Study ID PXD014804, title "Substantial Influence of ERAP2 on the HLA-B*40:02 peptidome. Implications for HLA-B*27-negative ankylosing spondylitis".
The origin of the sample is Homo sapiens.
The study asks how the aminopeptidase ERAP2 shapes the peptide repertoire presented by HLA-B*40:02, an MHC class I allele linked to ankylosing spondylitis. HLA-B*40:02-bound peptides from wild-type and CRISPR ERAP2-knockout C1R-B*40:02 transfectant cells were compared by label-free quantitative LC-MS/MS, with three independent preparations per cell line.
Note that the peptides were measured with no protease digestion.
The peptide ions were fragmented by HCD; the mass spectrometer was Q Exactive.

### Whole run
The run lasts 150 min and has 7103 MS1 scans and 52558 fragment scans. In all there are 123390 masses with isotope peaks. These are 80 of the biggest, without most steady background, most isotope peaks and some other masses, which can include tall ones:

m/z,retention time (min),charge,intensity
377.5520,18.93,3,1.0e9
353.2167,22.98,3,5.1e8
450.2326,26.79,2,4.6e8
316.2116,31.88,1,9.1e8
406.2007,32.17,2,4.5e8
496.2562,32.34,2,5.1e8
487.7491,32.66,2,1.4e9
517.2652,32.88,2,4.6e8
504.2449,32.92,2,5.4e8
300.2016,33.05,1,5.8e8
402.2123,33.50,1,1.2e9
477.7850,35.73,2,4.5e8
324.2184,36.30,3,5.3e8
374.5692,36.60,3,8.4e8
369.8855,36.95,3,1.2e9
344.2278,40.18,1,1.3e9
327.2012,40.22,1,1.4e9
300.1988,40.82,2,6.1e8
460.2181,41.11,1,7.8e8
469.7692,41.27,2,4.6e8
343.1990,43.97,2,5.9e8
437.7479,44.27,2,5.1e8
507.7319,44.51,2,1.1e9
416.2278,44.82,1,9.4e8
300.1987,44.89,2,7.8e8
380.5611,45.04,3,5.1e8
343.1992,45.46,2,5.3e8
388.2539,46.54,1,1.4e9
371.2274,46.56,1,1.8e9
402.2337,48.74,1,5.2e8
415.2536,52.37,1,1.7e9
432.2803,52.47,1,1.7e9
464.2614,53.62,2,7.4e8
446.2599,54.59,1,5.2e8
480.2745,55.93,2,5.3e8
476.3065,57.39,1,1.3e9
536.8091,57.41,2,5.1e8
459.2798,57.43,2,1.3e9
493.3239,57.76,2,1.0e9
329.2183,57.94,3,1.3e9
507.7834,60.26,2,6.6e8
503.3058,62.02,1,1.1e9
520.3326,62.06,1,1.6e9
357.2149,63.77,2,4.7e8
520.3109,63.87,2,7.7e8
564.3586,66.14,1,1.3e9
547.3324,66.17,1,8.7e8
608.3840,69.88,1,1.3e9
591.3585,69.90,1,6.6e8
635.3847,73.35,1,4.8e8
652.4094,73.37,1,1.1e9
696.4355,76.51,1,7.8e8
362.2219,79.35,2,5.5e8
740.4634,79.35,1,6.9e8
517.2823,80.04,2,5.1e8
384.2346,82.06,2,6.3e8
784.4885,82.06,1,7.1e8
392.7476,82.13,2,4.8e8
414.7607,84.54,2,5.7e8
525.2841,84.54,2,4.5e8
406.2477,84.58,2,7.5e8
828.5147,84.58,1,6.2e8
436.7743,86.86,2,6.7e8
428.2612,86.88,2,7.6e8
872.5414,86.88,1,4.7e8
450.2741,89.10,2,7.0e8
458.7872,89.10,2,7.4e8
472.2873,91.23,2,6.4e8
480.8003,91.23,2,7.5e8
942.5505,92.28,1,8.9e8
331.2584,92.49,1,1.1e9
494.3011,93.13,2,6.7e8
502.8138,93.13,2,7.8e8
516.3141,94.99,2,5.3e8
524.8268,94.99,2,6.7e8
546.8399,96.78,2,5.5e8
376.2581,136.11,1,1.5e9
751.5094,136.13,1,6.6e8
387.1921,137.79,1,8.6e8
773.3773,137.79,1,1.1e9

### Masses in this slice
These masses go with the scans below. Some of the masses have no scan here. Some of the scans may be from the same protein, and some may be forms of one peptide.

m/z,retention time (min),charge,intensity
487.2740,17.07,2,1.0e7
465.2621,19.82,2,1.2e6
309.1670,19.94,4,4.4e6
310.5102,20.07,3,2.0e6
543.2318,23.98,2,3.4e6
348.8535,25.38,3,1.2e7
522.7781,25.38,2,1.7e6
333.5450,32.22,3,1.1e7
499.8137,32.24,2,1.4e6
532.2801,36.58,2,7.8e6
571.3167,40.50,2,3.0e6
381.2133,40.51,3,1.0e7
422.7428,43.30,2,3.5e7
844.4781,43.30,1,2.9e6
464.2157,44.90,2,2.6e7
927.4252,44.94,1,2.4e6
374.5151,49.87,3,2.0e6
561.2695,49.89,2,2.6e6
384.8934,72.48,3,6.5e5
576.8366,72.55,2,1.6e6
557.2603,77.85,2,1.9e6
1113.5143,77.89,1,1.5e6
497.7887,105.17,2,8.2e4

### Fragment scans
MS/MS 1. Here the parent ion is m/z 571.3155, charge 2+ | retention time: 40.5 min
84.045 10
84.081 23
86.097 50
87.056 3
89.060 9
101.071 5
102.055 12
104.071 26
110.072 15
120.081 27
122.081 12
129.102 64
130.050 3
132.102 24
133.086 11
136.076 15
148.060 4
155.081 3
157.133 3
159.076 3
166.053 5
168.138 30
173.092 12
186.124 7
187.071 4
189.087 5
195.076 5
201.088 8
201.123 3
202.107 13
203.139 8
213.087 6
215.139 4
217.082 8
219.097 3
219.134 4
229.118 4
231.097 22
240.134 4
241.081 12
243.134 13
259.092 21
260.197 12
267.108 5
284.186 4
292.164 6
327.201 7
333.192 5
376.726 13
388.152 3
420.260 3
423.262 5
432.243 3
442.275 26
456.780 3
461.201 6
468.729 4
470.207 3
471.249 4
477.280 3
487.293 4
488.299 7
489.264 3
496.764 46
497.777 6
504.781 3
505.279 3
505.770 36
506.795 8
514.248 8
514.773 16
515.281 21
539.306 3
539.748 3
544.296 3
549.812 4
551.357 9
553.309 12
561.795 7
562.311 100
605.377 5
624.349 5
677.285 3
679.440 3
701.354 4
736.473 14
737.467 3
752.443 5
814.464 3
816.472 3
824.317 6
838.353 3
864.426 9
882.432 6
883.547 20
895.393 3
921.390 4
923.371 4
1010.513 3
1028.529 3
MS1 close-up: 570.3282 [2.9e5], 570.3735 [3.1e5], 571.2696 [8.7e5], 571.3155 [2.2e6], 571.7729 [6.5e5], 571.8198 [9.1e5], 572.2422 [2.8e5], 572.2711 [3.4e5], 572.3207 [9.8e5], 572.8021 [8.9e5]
Annotated peaks: y1 at 132.10; y2 at 260.20; y3 at 423.26; y4 at 551.36; y5 at 679.44; y6 at 736.47; y7 at 883.55; y7(2+) at 442.28; y8(2+) at 506.80; b2 at 259.09; b7 at 882.43; b8(2+) at 505.77; b2-H2O at 241.08; b3-H2O at 388.15; b6-H2O at 701.35; b7-H2O at 864.43; b8-H2O(2+) at 496.76; a1 at 102.06; a2 at 231.10; p-H2O(2+) at 562.31; int(GK) at 186.12; int(KY) at 292.16; int(FGK) at 333.19; int(KKY) at 420.26; int(GKKY) at 477.28; imm E-H2O at 84.05; imm K-NH3 at 84.08; imm L/I at 86.10; imm F at 120.08; imm Y at 136.08
Ranking: {"EEFGKKYKL": "99%"}
Protein: Heat shock 70 kDa protein 4 (HSPA4, P34932)

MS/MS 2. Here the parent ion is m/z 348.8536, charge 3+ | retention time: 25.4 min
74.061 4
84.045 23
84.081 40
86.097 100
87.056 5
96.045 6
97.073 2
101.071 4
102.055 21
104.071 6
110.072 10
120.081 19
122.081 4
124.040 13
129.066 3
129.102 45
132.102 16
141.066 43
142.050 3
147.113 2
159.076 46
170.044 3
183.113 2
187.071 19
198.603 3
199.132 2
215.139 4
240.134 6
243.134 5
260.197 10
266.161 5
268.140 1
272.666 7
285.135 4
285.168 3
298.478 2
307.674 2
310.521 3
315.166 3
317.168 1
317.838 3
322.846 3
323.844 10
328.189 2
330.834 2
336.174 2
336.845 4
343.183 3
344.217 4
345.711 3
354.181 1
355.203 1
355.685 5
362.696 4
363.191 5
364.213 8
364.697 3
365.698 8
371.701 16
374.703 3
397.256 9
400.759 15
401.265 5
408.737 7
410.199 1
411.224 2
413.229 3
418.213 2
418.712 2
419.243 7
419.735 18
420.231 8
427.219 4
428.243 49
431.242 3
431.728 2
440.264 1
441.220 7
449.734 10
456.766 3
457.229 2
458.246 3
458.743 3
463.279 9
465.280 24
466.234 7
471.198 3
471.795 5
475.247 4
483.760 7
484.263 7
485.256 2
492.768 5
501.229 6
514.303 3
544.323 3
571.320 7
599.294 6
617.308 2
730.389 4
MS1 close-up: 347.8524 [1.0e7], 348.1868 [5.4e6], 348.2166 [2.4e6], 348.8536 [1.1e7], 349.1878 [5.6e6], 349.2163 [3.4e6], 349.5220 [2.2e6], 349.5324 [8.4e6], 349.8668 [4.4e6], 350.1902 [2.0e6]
Annotated peaks: y1 at 132.10; y2 at 260.20; y3 at 397.26; y3(2+) at 199.13; y4 at 544.32; y4(2+) at 272.67; y6 at 730.39; y6(2+) at 365.70; b2 at 187.07; b3 at 315.17; b5 at 501.23; b8(2+) at 457.23; y8-H2O(2+) at 485.26; b4-H2O at 354.18; a2 at 159.08; int(FHK) at 413.23; int(GEFH) at 471.20; imm E-H2O at 84.05; imm K-NH3 at 84.08; imm L/I at 86.10; imm E at 102.06; imm H at 110.07; imm F at 120.08
Ranking: {"GEKGEFHKL": "99%"}
Protein: Nuclear prelamin A recognition factor (NARF, Q9UHQ1)

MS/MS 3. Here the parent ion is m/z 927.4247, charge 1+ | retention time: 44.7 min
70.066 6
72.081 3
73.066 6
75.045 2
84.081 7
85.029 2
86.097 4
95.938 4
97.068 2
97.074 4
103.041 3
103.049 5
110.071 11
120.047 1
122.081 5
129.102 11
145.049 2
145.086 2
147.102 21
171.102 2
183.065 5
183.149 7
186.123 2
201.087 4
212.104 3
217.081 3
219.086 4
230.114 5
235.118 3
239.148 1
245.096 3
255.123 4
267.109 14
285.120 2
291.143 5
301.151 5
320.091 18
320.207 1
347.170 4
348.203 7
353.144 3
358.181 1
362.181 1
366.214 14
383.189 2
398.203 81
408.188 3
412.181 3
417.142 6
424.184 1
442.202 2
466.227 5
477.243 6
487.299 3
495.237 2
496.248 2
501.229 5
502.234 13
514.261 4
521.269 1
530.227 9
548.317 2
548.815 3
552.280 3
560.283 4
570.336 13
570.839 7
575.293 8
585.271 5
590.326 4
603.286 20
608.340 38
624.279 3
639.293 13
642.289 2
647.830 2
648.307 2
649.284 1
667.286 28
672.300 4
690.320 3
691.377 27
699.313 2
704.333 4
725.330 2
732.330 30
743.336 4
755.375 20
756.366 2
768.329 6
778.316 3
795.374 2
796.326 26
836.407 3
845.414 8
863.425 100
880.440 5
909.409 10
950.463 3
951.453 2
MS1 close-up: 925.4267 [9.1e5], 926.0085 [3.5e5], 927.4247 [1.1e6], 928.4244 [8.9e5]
Annotated peaks: y3 at 398.20; y5 at 608.34; y6 at 755.38; b3 at 320.09; b4 at 417.14; b5 at 530.23; b6 at 667.29; b7 at 796.33; y5-H2O at 590.33; y6-CH4SO at 691.38; b4-CH4SO at 353.14; b5-CH4SO at 466.23; b6-CH4SO at 603.29; b7-CH4SO at 732.33; b7-H2O at 778.32; a5 at 502.23; a6 at 639.29; a7 at 768.33; p-CH4SO at 863.43; p-H2O at 909.41; int(PIH) at 348.20; int(M[+15.9949]PI) at 358.18; int(PIHE) at 477.24; int(M[+15.9949]PIH) at 495.24; imm P at 70.07; imm L/I at 86.10; imm H at 110.07
Ranking: {"GDM[+15.9949]PIHEL": "99%"}
Protein: Mesoderm induction early response protein 1 (MIER1, Q8N108)

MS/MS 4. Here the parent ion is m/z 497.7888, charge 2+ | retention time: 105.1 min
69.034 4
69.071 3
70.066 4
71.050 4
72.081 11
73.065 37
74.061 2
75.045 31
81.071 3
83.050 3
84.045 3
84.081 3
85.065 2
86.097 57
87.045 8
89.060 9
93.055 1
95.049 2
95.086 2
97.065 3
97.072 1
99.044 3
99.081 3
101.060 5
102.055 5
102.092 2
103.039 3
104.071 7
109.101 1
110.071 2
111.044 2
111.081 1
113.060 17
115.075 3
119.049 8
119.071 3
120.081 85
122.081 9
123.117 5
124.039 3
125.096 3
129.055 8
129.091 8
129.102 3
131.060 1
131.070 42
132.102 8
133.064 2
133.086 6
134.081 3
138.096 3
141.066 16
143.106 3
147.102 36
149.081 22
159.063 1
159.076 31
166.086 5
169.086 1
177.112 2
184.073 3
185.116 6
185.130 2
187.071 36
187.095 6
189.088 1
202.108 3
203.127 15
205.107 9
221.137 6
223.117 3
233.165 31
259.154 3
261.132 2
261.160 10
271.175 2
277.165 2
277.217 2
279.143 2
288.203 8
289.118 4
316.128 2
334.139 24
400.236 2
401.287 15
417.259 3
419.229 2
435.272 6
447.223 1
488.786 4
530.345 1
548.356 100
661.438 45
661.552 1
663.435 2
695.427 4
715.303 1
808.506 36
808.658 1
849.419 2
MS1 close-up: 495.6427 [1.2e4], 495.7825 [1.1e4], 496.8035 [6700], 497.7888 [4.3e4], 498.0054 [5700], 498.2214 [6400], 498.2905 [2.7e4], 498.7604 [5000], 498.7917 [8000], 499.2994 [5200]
Annotated peaks: y1 at 132.10; y2 at 288.20; y3 at 401.29; y4 at 548.36; y5 at 661.44; y6 at 808.51; b2 at 187.07; b3 at 334.14; b4 at 447.22; y2-NH3 at 271.18; y4-H2O at 530.35; b3-H2O at 316.13; a2 at 159.08; a4 at 419.23; p-H2O(2+) at 488.79; int(FI-CO) at 233.17; int(FI) at 261.16; int(FLR) at 417.26; imm E-H2O at 84.05; imm L/I at 86.10; imm E at 102.06; imm F at 120.08
Ranking: {"GEFIFLRL": "95%"}
Protein: 5'-3' exoribonuclease 2 (XRN2, Q9H0D6)

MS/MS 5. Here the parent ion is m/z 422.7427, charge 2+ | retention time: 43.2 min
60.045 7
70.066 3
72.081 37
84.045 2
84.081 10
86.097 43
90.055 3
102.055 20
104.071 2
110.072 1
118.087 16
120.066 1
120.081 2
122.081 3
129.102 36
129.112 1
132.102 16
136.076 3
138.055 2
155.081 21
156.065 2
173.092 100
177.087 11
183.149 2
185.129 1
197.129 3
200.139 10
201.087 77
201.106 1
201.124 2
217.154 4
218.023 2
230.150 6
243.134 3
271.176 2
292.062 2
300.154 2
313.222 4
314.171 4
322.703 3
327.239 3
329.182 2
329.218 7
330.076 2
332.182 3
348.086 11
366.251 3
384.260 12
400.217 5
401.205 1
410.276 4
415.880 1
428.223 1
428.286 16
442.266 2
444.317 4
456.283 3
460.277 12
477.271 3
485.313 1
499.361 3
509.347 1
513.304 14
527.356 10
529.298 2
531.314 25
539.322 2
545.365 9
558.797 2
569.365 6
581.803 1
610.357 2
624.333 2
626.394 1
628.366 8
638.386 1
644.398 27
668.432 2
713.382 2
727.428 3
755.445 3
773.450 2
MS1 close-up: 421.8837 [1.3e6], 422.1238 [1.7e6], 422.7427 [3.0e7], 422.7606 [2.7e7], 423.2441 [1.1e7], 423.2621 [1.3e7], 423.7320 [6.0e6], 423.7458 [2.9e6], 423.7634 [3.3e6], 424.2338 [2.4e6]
Annotated peaks: y1 at 132.10; y3 at 332.18; y4 at 460.28; y5 at 531.31; y6 at 644.40; y6(2+) at 322.70; b2 at 201.09; b3 at 314.17; b5 at 513.30; b7 at 713.38; y2-H2O at 243.13; y4-H2O at 442.27; y6-H2O at 626.39; a2 at 173.09; int(IA) at 185.13; int(AK) at 200.14; int(AKA) at 271.18; int(IAK) at 313.22; int(KAE) at 329.18; int(IAKA) at 384.26; int(AKAE) at 400.22; imm E-H2O at 84.05; imm K-NH3 at 84.08; imm L/I at 86.10; imm E at 102.06
Ranking: {"AEIAKAEL": "99%"}
Protein: Paraspeckle component 1 (PSPC1, Q8WXF1) (or a close relative)
Further peaks fit a co-eluting peptide: AEVTKVVV (2+), giving y1 at 118.09; y2 at 217.15; b3 at 300.15; b4 at 401.21; y4 at 444.32; b5 at 529.30; y5 at 545.37; b6 at 628.37

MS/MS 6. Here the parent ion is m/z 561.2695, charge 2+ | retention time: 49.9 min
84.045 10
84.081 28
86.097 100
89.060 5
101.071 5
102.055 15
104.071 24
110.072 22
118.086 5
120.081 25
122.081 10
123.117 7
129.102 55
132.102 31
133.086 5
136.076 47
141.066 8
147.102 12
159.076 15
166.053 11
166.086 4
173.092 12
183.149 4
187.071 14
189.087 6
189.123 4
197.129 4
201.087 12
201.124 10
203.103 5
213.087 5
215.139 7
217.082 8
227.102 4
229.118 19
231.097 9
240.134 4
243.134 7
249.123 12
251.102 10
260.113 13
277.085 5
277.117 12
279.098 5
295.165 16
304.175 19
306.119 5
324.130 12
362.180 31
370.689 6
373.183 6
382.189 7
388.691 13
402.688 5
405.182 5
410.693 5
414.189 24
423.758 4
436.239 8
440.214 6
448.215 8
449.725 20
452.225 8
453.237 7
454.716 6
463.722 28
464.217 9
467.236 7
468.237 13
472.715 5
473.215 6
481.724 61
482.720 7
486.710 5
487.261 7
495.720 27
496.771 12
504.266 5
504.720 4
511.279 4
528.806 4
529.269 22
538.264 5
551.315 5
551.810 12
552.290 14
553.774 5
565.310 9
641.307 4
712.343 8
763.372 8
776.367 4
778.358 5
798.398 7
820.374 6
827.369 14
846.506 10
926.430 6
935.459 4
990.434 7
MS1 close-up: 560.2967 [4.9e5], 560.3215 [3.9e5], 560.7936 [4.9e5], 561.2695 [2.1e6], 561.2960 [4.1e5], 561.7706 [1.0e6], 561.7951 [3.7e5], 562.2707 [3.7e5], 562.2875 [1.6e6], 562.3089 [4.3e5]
Annotated peaks: y1 at 132.10; y2 at 295.17; y6 at 798.40; y7 at 935.46; y7(2+) at 468.24; b2 at 187.07; b3 at 324.13; b4 at 452.23; b5 at 565.31; b6 at 712.34; b7 at 827.37; b7(2+) at 414.19; b8 at 990.43; b8(2+) at 495.72; y7-CH4SO(2+) at 436.24; b3-H2O at 306.12; b7-CH4SO at 763.37; b7-H2O(2+) at 405.18; b8-CH4SO at 926.43; b8-H2O(2+) at 486.71; a2 at 159.08; p-CH4SO(2+) at 529.27; imm E-H2O at 84.05; imm K-NH3 at 84.08; imm L/I at 86.10; imm E at 102.06; imm H at 110.07; imm Y at 136.08
Ranking: {"GEHKIM[+15.9949]DYI": "99%"}
Protein: 5'-3' exoribonuclease 2 (XRN2, Q9H0D6)

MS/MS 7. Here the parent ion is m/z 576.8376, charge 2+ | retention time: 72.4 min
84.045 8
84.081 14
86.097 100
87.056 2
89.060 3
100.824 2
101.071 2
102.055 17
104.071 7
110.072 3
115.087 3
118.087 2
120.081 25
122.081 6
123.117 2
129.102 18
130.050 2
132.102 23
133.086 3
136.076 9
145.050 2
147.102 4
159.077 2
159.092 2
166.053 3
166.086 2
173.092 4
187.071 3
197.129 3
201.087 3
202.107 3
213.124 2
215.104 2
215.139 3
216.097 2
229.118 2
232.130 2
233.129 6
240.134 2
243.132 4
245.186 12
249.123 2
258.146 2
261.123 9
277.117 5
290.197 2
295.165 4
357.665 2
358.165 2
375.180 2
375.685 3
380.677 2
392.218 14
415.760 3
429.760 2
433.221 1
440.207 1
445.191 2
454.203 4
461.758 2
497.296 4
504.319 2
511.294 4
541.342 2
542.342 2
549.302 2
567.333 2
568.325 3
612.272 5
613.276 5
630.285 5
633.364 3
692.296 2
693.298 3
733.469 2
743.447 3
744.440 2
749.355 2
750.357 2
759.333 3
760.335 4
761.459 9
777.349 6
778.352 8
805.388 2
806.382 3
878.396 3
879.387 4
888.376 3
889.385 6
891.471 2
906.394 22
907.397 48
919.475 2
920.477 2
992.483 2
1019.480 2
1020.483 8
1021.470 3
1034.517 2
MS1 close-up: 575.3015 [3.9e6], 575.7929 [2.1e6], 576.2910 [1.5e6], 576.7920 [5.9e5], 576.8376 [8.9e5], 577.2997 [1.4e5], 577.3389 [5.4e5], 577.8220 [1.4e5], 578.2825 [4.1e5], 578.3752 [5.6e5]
Annotated peaks: y1 at 132.10; y2 at 295.17; y3 at 392.22; b2 at 258.15; b4 at 549.30; b6 at 761.46; b7(2+) at 429.76; b8(2+) at 511.29; b2-H2O at 240.13; b6-H2O at 743.45; b6-NH3 at 744.44; p-NH3(2+) at 568.33; int(YKLV) at 504.32; imm E-H2O at 84.05; imm K-NH3 at 84.08; imm L/I at 86.10; imm E at 102.06; imm Y at 136.08
Ranking: {"KEYKLVPYL": "99%"}
Protein: Kinesin-associated protein 3 (KIFAP3, Q92845)
Further peaks fit a co-eluting peptide: EERSQFEIL (2+), giving y2 at 245.19; b5 at 630.29; b6 at 777.35; b7 at 906.39; b8 at 1019.48

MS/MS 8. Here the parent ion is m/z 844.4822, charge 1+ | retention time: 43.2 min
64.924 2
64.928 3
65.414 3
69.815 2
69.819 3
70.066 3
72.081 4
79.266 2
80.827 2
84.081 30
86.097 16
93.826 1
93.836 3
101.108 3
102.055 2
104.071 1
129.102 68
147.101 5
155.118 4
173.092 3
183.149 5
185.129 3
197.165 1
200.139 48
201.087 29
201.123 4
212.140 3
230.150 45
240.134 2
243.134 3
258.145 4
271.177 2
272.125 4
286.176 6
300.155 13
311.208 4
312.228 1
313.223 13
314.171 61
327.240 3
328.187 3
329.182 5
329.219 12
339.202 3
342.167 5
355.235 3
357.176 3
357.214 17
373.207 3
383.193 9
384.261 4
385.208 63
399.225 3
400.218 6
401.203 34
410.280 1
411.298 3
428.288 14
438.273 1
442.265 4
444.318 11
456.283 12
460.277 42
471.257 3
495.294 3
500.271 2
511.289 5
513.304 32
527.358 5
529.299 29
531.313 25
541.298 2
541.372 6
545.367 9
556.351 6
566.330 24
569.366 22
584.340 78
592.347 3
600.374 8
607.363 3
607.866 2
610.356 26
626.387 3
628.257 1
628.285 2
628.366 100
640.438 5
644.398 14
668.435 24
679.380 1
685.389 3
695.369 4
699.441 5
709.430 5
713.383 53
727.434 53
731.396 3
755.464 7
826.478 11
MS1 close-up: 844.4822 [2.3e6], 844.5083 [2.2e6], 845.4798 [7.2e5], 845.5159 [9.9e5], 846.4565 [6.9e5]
Same neutral mass as scan 5, at another charge and at about the same time. Shared peaks include scan 5's b2, b3, b5, b7, y4, y5 and y6.
Annotated peaks: y4 at 460.28; y5 at 531.31; y6 at 644.40; b2 at 201.09; b3 at 314.17; b4 at 385.21; b5 at 513.30; b6 at 584.34; b7 at 713.38; y2-H2O at 243.13; y4-H2O at 442.27; y6-H2O at 626.39; b5-H2O at 495.29; b6-H2O at 566.33; b7-H2O at 695.37; a2 at 173.09; a3 at 286.18; a4 at 357.21; a7 at 685.39; int(AKA) at 271.18; int(IAK) at 313.22; int(KAE) at 329.18; int(IAKA) at 384.26; int(AKAE) at 400.22; imm K-NH3 at 84.08; imm L/I at 86.10; imm K at 101.11; imm E at 102.06
Ranking: {"AEIAKAEL": "90%"}
Protein: Paraspeckle component 1 (PSPC1, Q8WXF1) (or a close relative)

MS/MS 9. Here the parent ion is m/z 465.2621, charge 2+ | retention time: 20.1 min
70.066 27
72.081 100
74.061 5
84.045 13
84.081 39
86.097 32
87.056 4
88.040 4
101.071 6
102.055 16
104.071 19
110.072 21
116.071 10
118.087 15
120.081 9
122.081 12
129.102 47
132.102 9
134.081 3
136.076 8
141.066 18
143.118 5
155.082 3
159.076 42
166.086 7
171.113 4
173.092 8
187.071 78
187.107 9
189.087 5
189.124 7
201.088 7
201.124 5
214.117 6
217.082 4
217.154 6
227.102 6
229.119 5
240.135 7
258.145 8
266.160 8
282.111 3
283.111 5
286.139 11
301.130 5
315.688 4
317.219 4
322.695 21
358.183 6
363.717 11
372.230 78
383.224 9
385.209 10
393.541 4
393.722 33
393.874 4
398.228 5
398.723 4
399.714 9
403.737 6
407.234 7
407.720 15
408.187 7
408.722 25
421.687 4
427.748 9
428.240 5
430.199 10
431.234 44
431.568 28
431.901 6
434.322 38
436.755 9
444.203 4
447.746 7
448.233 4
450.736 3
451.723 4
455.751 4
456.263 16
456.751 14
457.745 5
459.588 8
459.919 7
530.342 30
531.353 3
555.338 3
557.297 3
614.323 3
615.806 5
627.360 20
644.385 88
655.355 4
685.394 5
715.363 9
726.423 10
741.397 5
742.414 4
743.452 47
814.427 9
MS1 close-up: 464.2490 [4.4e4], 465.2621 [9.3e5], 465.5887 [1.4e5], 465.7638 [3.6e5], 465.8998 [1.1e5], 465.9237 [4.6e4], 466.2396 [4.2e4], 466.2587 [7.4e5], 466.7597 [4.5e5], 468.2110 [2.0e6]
Annotated peaks: y1 at 132.10; y2 at 189.12; y3 at 317.22; y5 at 530.34; y6 at 644.39; y6(2+) at 322.70; y7 at 743.45; y7(2+) at 372.23; y8(2+) at 436.76; b2 at 187.07; b3 at 286.14; b7 at 741.40; b8(2+) at 399.71; y2-H2O at 171.11; y6-NH3 at 627.36; y7-NH3 at 726.42; y7-NH3(2+) at 363.72; y8-H2O(2+) at 427.75; y8-NH3(2+) at 428.24; a2 at 159.08; a3 at 258.15; p-NH3(2+) at 456.75; int(EV-CO) at 201.12; int(VN) at 214.12; int(EV) at 229.12; imm V at 72.08; imm E-H2O at 84.05; imm K-NH3 at 84.08; imm L/I at 86.10; imm N at 87.06; imm E at 102.06
Ranking: {"GEVNGRKGL": "99%"}
Protein: Crk-like protein (CRKL, P46109)

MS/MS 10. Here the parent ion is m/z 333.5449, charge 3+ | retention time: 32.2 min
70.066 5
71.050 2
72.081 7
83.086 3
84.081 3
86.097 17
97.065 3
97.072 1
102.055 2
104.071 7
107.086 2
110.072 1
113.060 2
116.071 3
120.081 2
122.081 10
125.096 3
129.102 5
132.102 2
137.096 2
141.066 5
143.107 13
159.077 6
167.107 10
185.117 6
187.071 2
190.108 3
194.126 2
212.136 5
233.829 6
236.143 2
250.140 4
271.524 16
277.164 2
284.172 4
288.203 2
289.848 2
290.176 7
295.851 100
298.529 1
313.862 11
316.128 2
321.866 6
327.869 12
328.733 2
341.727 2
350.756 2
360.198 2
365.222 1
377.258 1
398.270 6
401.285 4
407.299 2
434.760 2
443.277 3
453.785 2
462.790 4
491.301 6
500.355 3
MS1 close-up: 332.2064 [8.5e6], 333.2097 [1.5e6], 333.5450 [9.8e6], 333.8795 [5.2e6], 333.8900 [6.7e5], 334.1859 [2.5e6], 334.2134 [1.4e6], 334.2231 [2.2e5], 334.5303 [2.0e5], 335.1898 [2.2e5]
Annotated peaks: y1 at 132.10; y2 at 288.20; y3 at 401.29; y4 at 500.36; y5(2+) at 328.73; y6(3+) at 271.52; b2 at 187.07; b4(2+) at 250.14; y6-NH3(2+) at 398.27; y7-NH3(2+) at 462.79; a2 at 159.08; p-NH3(3+) at 327.87; imm V at 72.08; imm L/I at 86.10; imm E at 102.06
Ranking: {"GERRVIRL": "99%"}
Protein: Docking protein 3 (DOK3, Q7L591)

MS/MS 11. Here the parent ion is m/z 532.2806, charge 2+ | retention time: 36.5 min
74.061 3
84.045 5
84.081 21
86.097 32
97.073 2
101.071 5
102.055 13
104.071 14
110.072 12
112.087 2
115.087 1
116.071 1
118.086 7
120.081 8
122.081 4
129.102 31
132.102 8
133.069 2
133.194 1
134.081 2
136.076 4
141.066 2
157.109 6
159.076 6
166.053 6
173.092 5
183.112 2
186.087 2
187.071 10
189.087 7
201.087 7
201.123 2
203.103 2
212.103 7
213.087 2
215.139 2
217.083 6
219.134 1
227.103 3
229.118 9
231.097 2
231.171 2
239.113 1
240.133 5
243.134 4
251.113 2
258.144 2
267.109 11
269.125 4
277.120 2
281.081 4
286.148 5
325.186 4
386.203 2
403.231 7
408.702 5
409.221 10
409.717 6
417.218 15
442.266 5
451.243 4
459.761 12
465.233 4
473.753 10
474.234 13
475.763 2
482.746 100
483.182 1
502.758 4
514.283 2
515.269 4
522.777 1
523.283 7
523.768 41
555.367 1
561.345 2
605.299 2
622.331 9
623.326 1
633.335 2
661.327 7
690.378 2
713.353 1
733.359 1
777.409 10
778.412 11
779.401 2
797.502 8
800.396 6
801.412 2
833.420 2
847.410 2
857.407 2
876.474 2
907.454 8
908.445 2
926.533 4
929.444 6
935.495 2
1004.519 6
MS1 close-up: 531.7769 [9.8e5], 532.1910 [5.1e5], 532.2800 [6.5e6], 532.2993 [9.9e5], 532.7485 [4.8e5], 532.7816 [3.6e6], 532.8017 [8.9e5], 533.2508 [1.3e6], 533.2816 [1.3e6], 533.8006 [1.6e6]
Annotated peaks: y1 at 118.09; y3 at 403.23; y6 at 778.41; y7 at 907.45; b2 at 286.15; b5 at 661.33; b6(2+) at 409.22; y2-H2O at 229.12; y3-NH3 at 386.20; b2-NH3 at 269.13; b4-H2O at 514.28; b4-NH3 at 515.27; b6-NH3 at 800.40; b7-NH3 at 929.44; b7-NH3(2+) at 465.23; a5 at 633.34; p-H2O(2+) at 523.28; p-NH3(2+) at 523.77; imm E-H2O at 84.05; imm E at 102.06; imm R-NH3 at 112.09; imm F at 120.08
Ranking: {"REFVEREV": "99%"}
Protein: Large ribosomal subunit protein mL43 (MRPL43, Q8N983)

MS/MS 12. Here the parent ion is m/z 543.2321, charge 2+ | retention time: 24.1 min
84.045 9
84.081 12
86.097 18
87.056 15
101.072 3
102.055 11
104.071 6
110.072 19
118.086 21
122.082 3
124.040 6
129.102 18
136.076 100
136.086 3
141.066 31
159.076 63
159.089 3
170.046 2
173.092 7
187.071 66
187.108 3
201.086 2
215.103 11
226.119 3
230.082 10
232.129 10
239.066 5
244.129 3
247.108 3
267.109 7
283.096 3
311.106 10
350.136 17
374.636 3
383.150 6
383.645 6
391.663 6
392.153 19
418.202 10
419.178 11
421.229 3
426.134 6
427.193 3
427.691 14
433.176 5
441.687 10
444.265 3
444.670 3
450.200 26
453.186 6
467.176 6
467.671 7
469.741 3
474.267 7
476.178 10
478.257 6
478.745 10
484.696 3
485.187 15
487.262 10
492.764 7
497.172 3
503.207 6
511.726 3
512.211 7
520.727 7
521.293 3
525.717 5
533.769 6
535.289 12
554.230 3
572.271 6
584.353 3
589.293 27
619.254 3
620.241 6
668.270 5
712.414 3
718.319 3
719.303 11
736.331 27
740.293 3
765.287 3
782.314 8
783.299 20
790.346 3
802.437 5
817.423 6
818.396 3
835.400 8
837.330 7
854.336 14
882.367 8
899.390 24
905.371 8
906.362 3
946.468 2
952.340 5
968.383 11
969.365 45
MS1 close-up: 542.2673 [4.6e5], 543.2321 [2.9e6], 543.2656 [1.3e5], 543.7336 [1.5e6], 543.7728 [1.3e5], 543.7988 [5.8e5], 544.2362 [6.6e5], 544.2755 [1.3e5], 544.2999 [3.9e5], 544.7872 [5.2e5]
Annotated peaks: y1 at 118.09; y2 at 232.13; y4 at 474.27; y5 at 589.29; y6 at 736.33; y7 at 899.39; y7(2+) at 450.20; b2 at 187.07; b3 at 350.14; b4 at 497.17; b6 at 740.29; b7 at 854.34; b8 at 968.38; b8(2+) at 484.70; y2-NH3 at 215.10; y5-NH3 at 572.27; y6-H2O at 718.32; y6-NH3 at 719.30; y7-CH4SO at 835.40; y7-NH3 at 882.37; y7-CH4SO(2+) at 418.20; y7-NH3(2+) at 441.69; b4-CH4SO at 433.18; b8-NH3(2+) at 476.18; a2 at 159.08; int(DK) at 244.13; int(YM[+15.9949]) at 311.11; int(YM[+15.9949]D) at 426.13; int(YM[+15.9949]DK) at 554.23; imm E-H2O at 84.05; imm K-NH3 at 84.08; imm N at 87.06; imm E at 102.06; imm Y at 136.08
Ranking: {"GEYM[+15.9949]DKNNV": "99%"}
Protein: Single-stranded DNA-binding protein, mitochondrial (SSBP1, Q04837)

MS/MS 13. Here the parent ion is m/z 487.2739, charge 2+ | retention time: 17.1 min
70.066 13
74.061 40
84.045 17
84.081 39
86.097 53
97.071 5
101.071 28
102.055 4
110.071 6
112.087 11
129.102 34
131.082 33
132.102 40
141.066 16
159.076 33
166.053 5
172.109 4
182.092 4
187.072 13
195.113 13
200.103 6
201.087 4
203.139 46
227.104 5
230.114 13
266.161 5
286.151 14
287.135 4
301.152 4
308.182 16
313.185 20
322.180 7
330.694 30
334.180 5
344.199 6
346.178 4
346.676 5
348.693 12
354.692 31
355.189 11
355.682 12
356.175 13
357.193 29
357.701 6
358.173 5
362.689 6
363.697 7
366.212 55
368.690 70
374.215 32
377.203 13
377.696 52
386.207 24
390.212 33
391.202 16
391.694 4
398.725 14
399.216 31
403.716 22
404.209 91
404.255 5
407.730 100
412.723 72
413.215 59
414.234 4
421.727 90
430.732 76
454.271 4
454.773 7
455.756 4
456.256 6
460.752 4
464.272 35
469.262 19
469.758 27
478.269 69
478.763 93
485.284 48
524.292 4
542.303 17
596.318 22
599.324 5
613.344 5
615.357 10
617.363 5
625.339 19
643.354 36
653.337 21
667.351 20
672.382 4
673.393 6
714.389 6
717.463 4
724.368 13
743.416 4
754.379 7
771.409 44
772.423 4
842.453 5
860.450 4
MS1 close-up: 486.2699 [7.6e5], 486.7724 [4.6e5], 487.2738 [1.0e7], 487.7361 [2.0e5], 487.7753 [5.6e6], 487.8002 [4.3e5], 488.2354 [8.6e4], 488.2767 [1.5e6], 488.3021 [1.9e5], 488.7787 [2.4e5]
Annotated peaks: y1 at 132.10; y2 at 203.14; y6 at 617.36; b2 at 286.15; b3 at 357.19; b4 at 485.28; b5 at 542.30; b6 at 643.35; b6(2+) at 322.18; b7 at 771.41; b7(2+) at 386.21; b8 at 842.45; b8(2+) at 421.73; y3-H2O at 313.19; y4-H2O at 414.23; b5-H2O at 524.29; b6-H2O at 625.34; b7-NH3 at 754.38; b7-H2O(2+) at 377.20; b7-NH3(2+) at 377.70; b8-H2O(2+) at 412.72; b8-NH3(2+) at 413.22; a6 at 615.36; a7 at 743.42; p-H2O(2+) at 478.27; p-NH3(2+) at 478.76; int(GTQ) at 287.14; int(TQA) at 301.15; int(GTQA) at 358.17; imm T at 74.06; imm E-H2O at 84.05; imm K-NH3 at 84.08; imm L/I at 86.10; imm Q at 101.07; imm E at 102.06; imm R-NH3 at 112.09
Ranking: {"REAKGTQAL": "99%"}
Protein: Docking protein 3 (DOK3, Q7L591)

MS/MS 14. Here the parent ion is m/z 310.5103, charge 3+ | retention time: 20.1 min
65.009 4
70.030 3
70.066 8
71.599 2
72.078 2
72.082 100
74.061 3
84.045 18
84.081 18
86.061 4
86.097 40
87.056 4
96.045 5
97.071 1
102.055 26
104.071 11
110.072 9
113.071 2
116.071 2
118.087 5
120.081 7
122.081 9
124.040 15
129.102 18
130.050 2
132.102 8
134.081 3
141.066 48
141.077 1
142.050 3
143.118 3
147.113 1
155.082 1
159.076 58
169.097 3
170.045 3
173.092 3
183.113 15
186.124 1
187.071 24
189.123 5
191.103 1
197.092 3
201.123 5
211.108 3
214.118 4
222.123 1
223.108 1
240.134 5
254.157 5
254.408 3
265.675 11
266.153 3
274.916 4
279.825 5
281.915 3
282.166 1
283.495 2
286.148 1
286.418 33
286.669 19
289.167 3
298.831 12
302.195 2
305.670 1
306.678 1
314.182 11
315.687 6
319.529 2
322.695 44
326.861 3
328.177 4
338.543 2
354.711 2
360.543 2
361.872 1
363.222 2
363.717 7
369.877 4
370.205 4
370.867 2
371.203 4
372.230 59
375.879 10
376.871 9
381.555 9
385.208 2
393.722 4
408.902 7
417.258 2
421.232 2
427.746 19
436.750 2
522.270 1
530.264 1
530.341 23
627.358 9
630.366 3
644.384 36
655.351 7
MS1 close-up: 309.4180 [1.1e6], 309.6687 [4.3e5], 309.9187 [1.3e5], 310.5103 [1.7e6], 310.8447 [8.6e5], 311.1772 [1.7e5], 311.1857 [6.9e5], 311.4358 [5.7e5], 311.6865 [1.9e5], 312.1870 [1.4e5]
The same neutral mass as scan 9, in a different charge state and at about the same time. Recurring here: that scan's b2, y1, y2, y5, y6, y6(2+), y7(2+) and y8(2+).
Annotated peaks: y1 at 132.10; y2 at 189.12; y5 at 530.34; y5(2+) at 265.68; y6 at 644.38; y6(2+) at 322.70; y7(2+) at 372.23; y8(2+) at 436.75; b2 at 187.07; b7(2+) at 371.20; y6-NH3 at 627.36; y6-NH3(2+) at 314.18; y7-NH3(2+) at 363.72; y8-H2O(2+) at 427.75; a2 at 159.08; int(KG) at 186.12; int(VN) at 214.12; imm V at 72.08; imm E-H2O at 84.05; imm K-NH3 at 84.08; imm L/I at 86.10; imm N at 87.06; imm E at 102.06
Ranking: {"GEVNGRKGL": "99%"}
Protein: Crk-like protein (CRKL, P46109)

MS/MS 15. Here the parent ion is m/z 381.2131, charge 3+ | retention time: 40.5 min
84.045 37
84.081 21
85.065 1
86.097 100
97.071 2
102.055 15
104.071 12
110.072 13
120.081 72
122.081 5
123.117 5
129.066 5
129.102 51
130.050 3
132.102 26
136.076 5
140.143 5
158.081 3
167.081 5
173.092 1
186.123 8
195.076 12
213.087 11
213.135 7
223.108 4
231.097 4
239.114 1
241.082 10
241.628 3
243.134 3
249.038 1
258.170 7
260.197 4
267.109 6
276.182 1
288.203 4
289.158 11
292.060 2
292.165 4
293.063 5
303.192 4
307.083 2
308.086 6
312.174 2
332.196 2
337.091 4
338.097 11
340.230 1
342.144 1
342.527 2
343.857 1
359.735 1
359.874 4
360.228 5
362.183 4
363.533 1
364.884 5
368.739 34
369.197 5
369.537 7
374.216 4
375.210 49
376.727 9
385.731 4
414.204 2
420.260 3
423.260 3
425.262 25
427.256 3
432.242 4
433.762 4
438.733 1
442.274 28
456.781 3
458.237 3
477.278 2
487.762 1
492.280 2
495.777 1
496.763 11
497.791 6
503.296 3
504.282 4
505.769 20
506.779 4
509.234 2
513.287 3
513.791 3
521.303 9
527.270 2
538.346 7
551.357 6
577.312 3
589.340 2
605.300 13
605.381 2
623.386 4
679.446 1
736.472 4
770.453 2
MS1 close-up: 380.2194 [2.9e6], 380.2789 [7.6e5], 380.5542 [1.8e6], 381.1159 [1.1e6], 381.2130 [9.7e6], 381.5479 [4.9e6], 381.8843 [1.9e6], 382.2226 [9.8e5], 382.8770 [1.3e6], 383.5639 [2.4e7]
Same neutral mass as scan 1, in a different charge state and at about the same time. Shared peaks include scan 1's b8(2+), y1, y2, y3, y4, y5, y6 and y7(2+).
Annotated peaks: y1 at 132.10; y2 at 260.20; y3 at 423.26; y4 at 551.36; y4(2+) at 276.18; y5 at 679.45; y5(2+) at 340.23; y6 at 736.47; y6(2+) at 368.74; y7(2+) at 442.27; b8(2+) at 505.77; y6-NH3(2+) at 360.23; y7-NH3(2+) at 433.76; y8-H2O(2+) at 497.79; b2-H2O at 241.08; b8-H2O(2+) at 496.76; a1 at 102.06; a2 at 231.10; p-H2O(3+) at 375.21; int(GK) at 186.12; int(KY) at 292.17; int(KKY) at 420.26; imm E-H2O at 84.05; imm K-NH3 at 84.08; imm L/I at 86.10; imm F at 120.08; imm Y at 136.08
Ranking: {"EEFGKKYKL": "99%"}
Protein: Heat shock 70 kDa protein 4 (HSPA4, P34932)

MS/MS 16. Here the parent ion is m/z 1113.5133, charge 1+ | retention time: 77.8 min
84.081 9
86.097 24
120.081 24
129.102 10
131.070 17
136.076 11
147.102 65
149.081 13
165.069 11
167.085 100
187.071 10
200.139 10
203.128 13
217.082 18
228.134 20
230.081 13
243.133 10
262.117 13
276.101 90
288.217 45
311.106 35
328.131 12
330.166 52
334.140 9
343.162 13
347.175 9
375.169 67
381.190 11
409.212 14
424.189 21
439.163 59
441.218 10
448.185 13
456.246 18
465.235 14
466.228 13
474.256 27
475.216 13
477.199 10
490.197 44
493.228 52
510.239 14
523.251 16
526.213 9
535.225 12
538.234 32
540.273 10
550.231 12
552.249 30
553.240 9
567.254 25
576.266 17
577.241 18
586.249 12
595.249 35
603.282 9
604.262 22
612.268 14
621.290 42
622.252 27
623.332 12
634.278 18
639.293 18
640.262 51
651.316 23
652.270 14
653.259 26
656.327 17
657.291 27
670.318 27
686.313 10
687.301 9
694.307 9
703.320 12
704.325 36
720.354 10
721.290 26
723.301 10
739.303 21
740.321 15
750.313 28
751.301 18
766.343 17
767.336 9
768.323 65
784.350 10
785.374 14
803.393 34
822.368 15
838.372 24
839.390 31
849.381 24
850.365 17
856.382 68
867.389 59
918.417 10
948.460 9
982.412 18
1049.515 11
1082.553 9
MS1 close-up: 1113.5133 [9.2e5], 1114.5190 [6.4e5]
Annotated peaks: y4 at 474.26; y5 at 621.29; y6 at 784.35; b2 at 217.08; b3 at 330.17; b4 at 493.23; b5 at 640.26; b6 at 768.32; b7 at 867.39; b8 at 982.41; y4-H2O at 456.25; y5-H2O at 603.28; y5-NH3 at 604.26; y6-CH4SO at 720.35; y6-H2O at 766.34; y6-NH3 at 767.34; b4-H2O at 475.22; b5-CH4SO at 576.27; b5-H2O at 622.25; b6-CH4SO at 704.33; b6-H2O at 750.31; b6-NH3 at 751.30; b7-CH4SO at 803.39; b7-H2O at 849.38; b7-NH3 at 850.37; b8-CH4SO at 918.42; a4 at 465.24; a5 at 612.27; a7 at 839.39; p-CH4SO at 1049.52; int(QVD) at 343.16; int(M[+15.9949]QV) at 375.17; int(LYM[+15.9949]) at 424.19; int(YM[+15.9949]Q) at 439.16; int(M[+15.9949]QVD) at 490.20; int(YM[+15.9949]QV) at 538.23; int(LYM[+15.9949]Q) at 552.25; imm L/I at 86.10; imm Y at 136.08
Ranking: {"SELYM[+15.9949]QVDL": "99%"}
Protein: Protein UXT (UXT, Q9UBK9)

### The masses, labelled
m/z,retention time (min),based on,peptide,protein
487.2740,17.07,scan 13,REAKGTQAL,DOK3
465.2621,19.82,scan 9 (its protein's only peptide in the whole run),GEVNGRKGL,CRKL (rests on one peptide)
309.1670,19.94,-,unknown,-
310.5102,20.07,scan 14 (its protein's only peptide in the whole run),GEVNGRKGL,CRKL (rests on one peptide)
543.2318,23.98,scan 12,GEYM[+15.9949]DKNNV,SSBP1
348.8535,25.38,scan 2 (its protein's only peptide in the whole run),GEKGEFHKL,NARF (rests on one peptide)
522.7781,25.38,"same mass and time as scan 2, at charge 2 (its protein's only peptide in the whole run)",GEKGEFHKL,NARF (rests on one peptide)
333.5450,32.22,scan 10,GERRVIRL,DOK3
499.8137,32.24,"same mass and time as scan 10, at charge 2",GERRVIRL,DOK3
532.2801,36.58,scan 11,REFVEREV,MRPL43
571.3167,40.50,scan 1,EEFGKKYKL,HSPA4
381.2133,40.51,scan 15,EEFGKKYKL,HSPA4
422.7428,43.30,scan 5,AEIAKAEL,PSPC1 (or a close relative)
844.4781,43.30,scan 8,AEIAKAEL,PSPC1 (or a close relative)
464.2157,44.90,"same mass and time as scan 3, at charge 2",GDM[+15.9949]PIHEL,MIER1
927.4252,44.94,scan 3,GDM[+15.9949]PIHEL,MIER1
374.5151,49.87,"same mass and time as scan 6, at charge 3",GEHKIM[+15.9949]DYI,XRN2
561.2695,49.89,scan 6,GEHKIM[+15.9949]DYI,XRN2
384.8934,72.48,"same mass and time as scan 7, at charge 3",KEYKLVPYL,KIFAP3
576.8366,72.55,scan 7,KEYKLVPYL,KIFAP3
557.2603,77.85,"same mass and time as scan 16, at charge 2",SELYM[+15.9949]QVDL,UXT
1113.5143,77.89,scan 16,SELYM[+15.9949]QVDL,UXT
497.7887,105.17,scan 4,GEFIFLRL,XRN2

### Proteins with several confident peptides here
- Scans 4 and 6: 2 peptides of 5'-3' exoribonuclease 2 (XRN2, Q9H0D6). These scans cover residues 204-212 and 299-306 of its 950 residues.
- Scans 10 and 13: 2 peptides of Docking protein 3 (DOK3, Q7L591). These scans cover residues 123-130 and 248-256 of its 496 residues.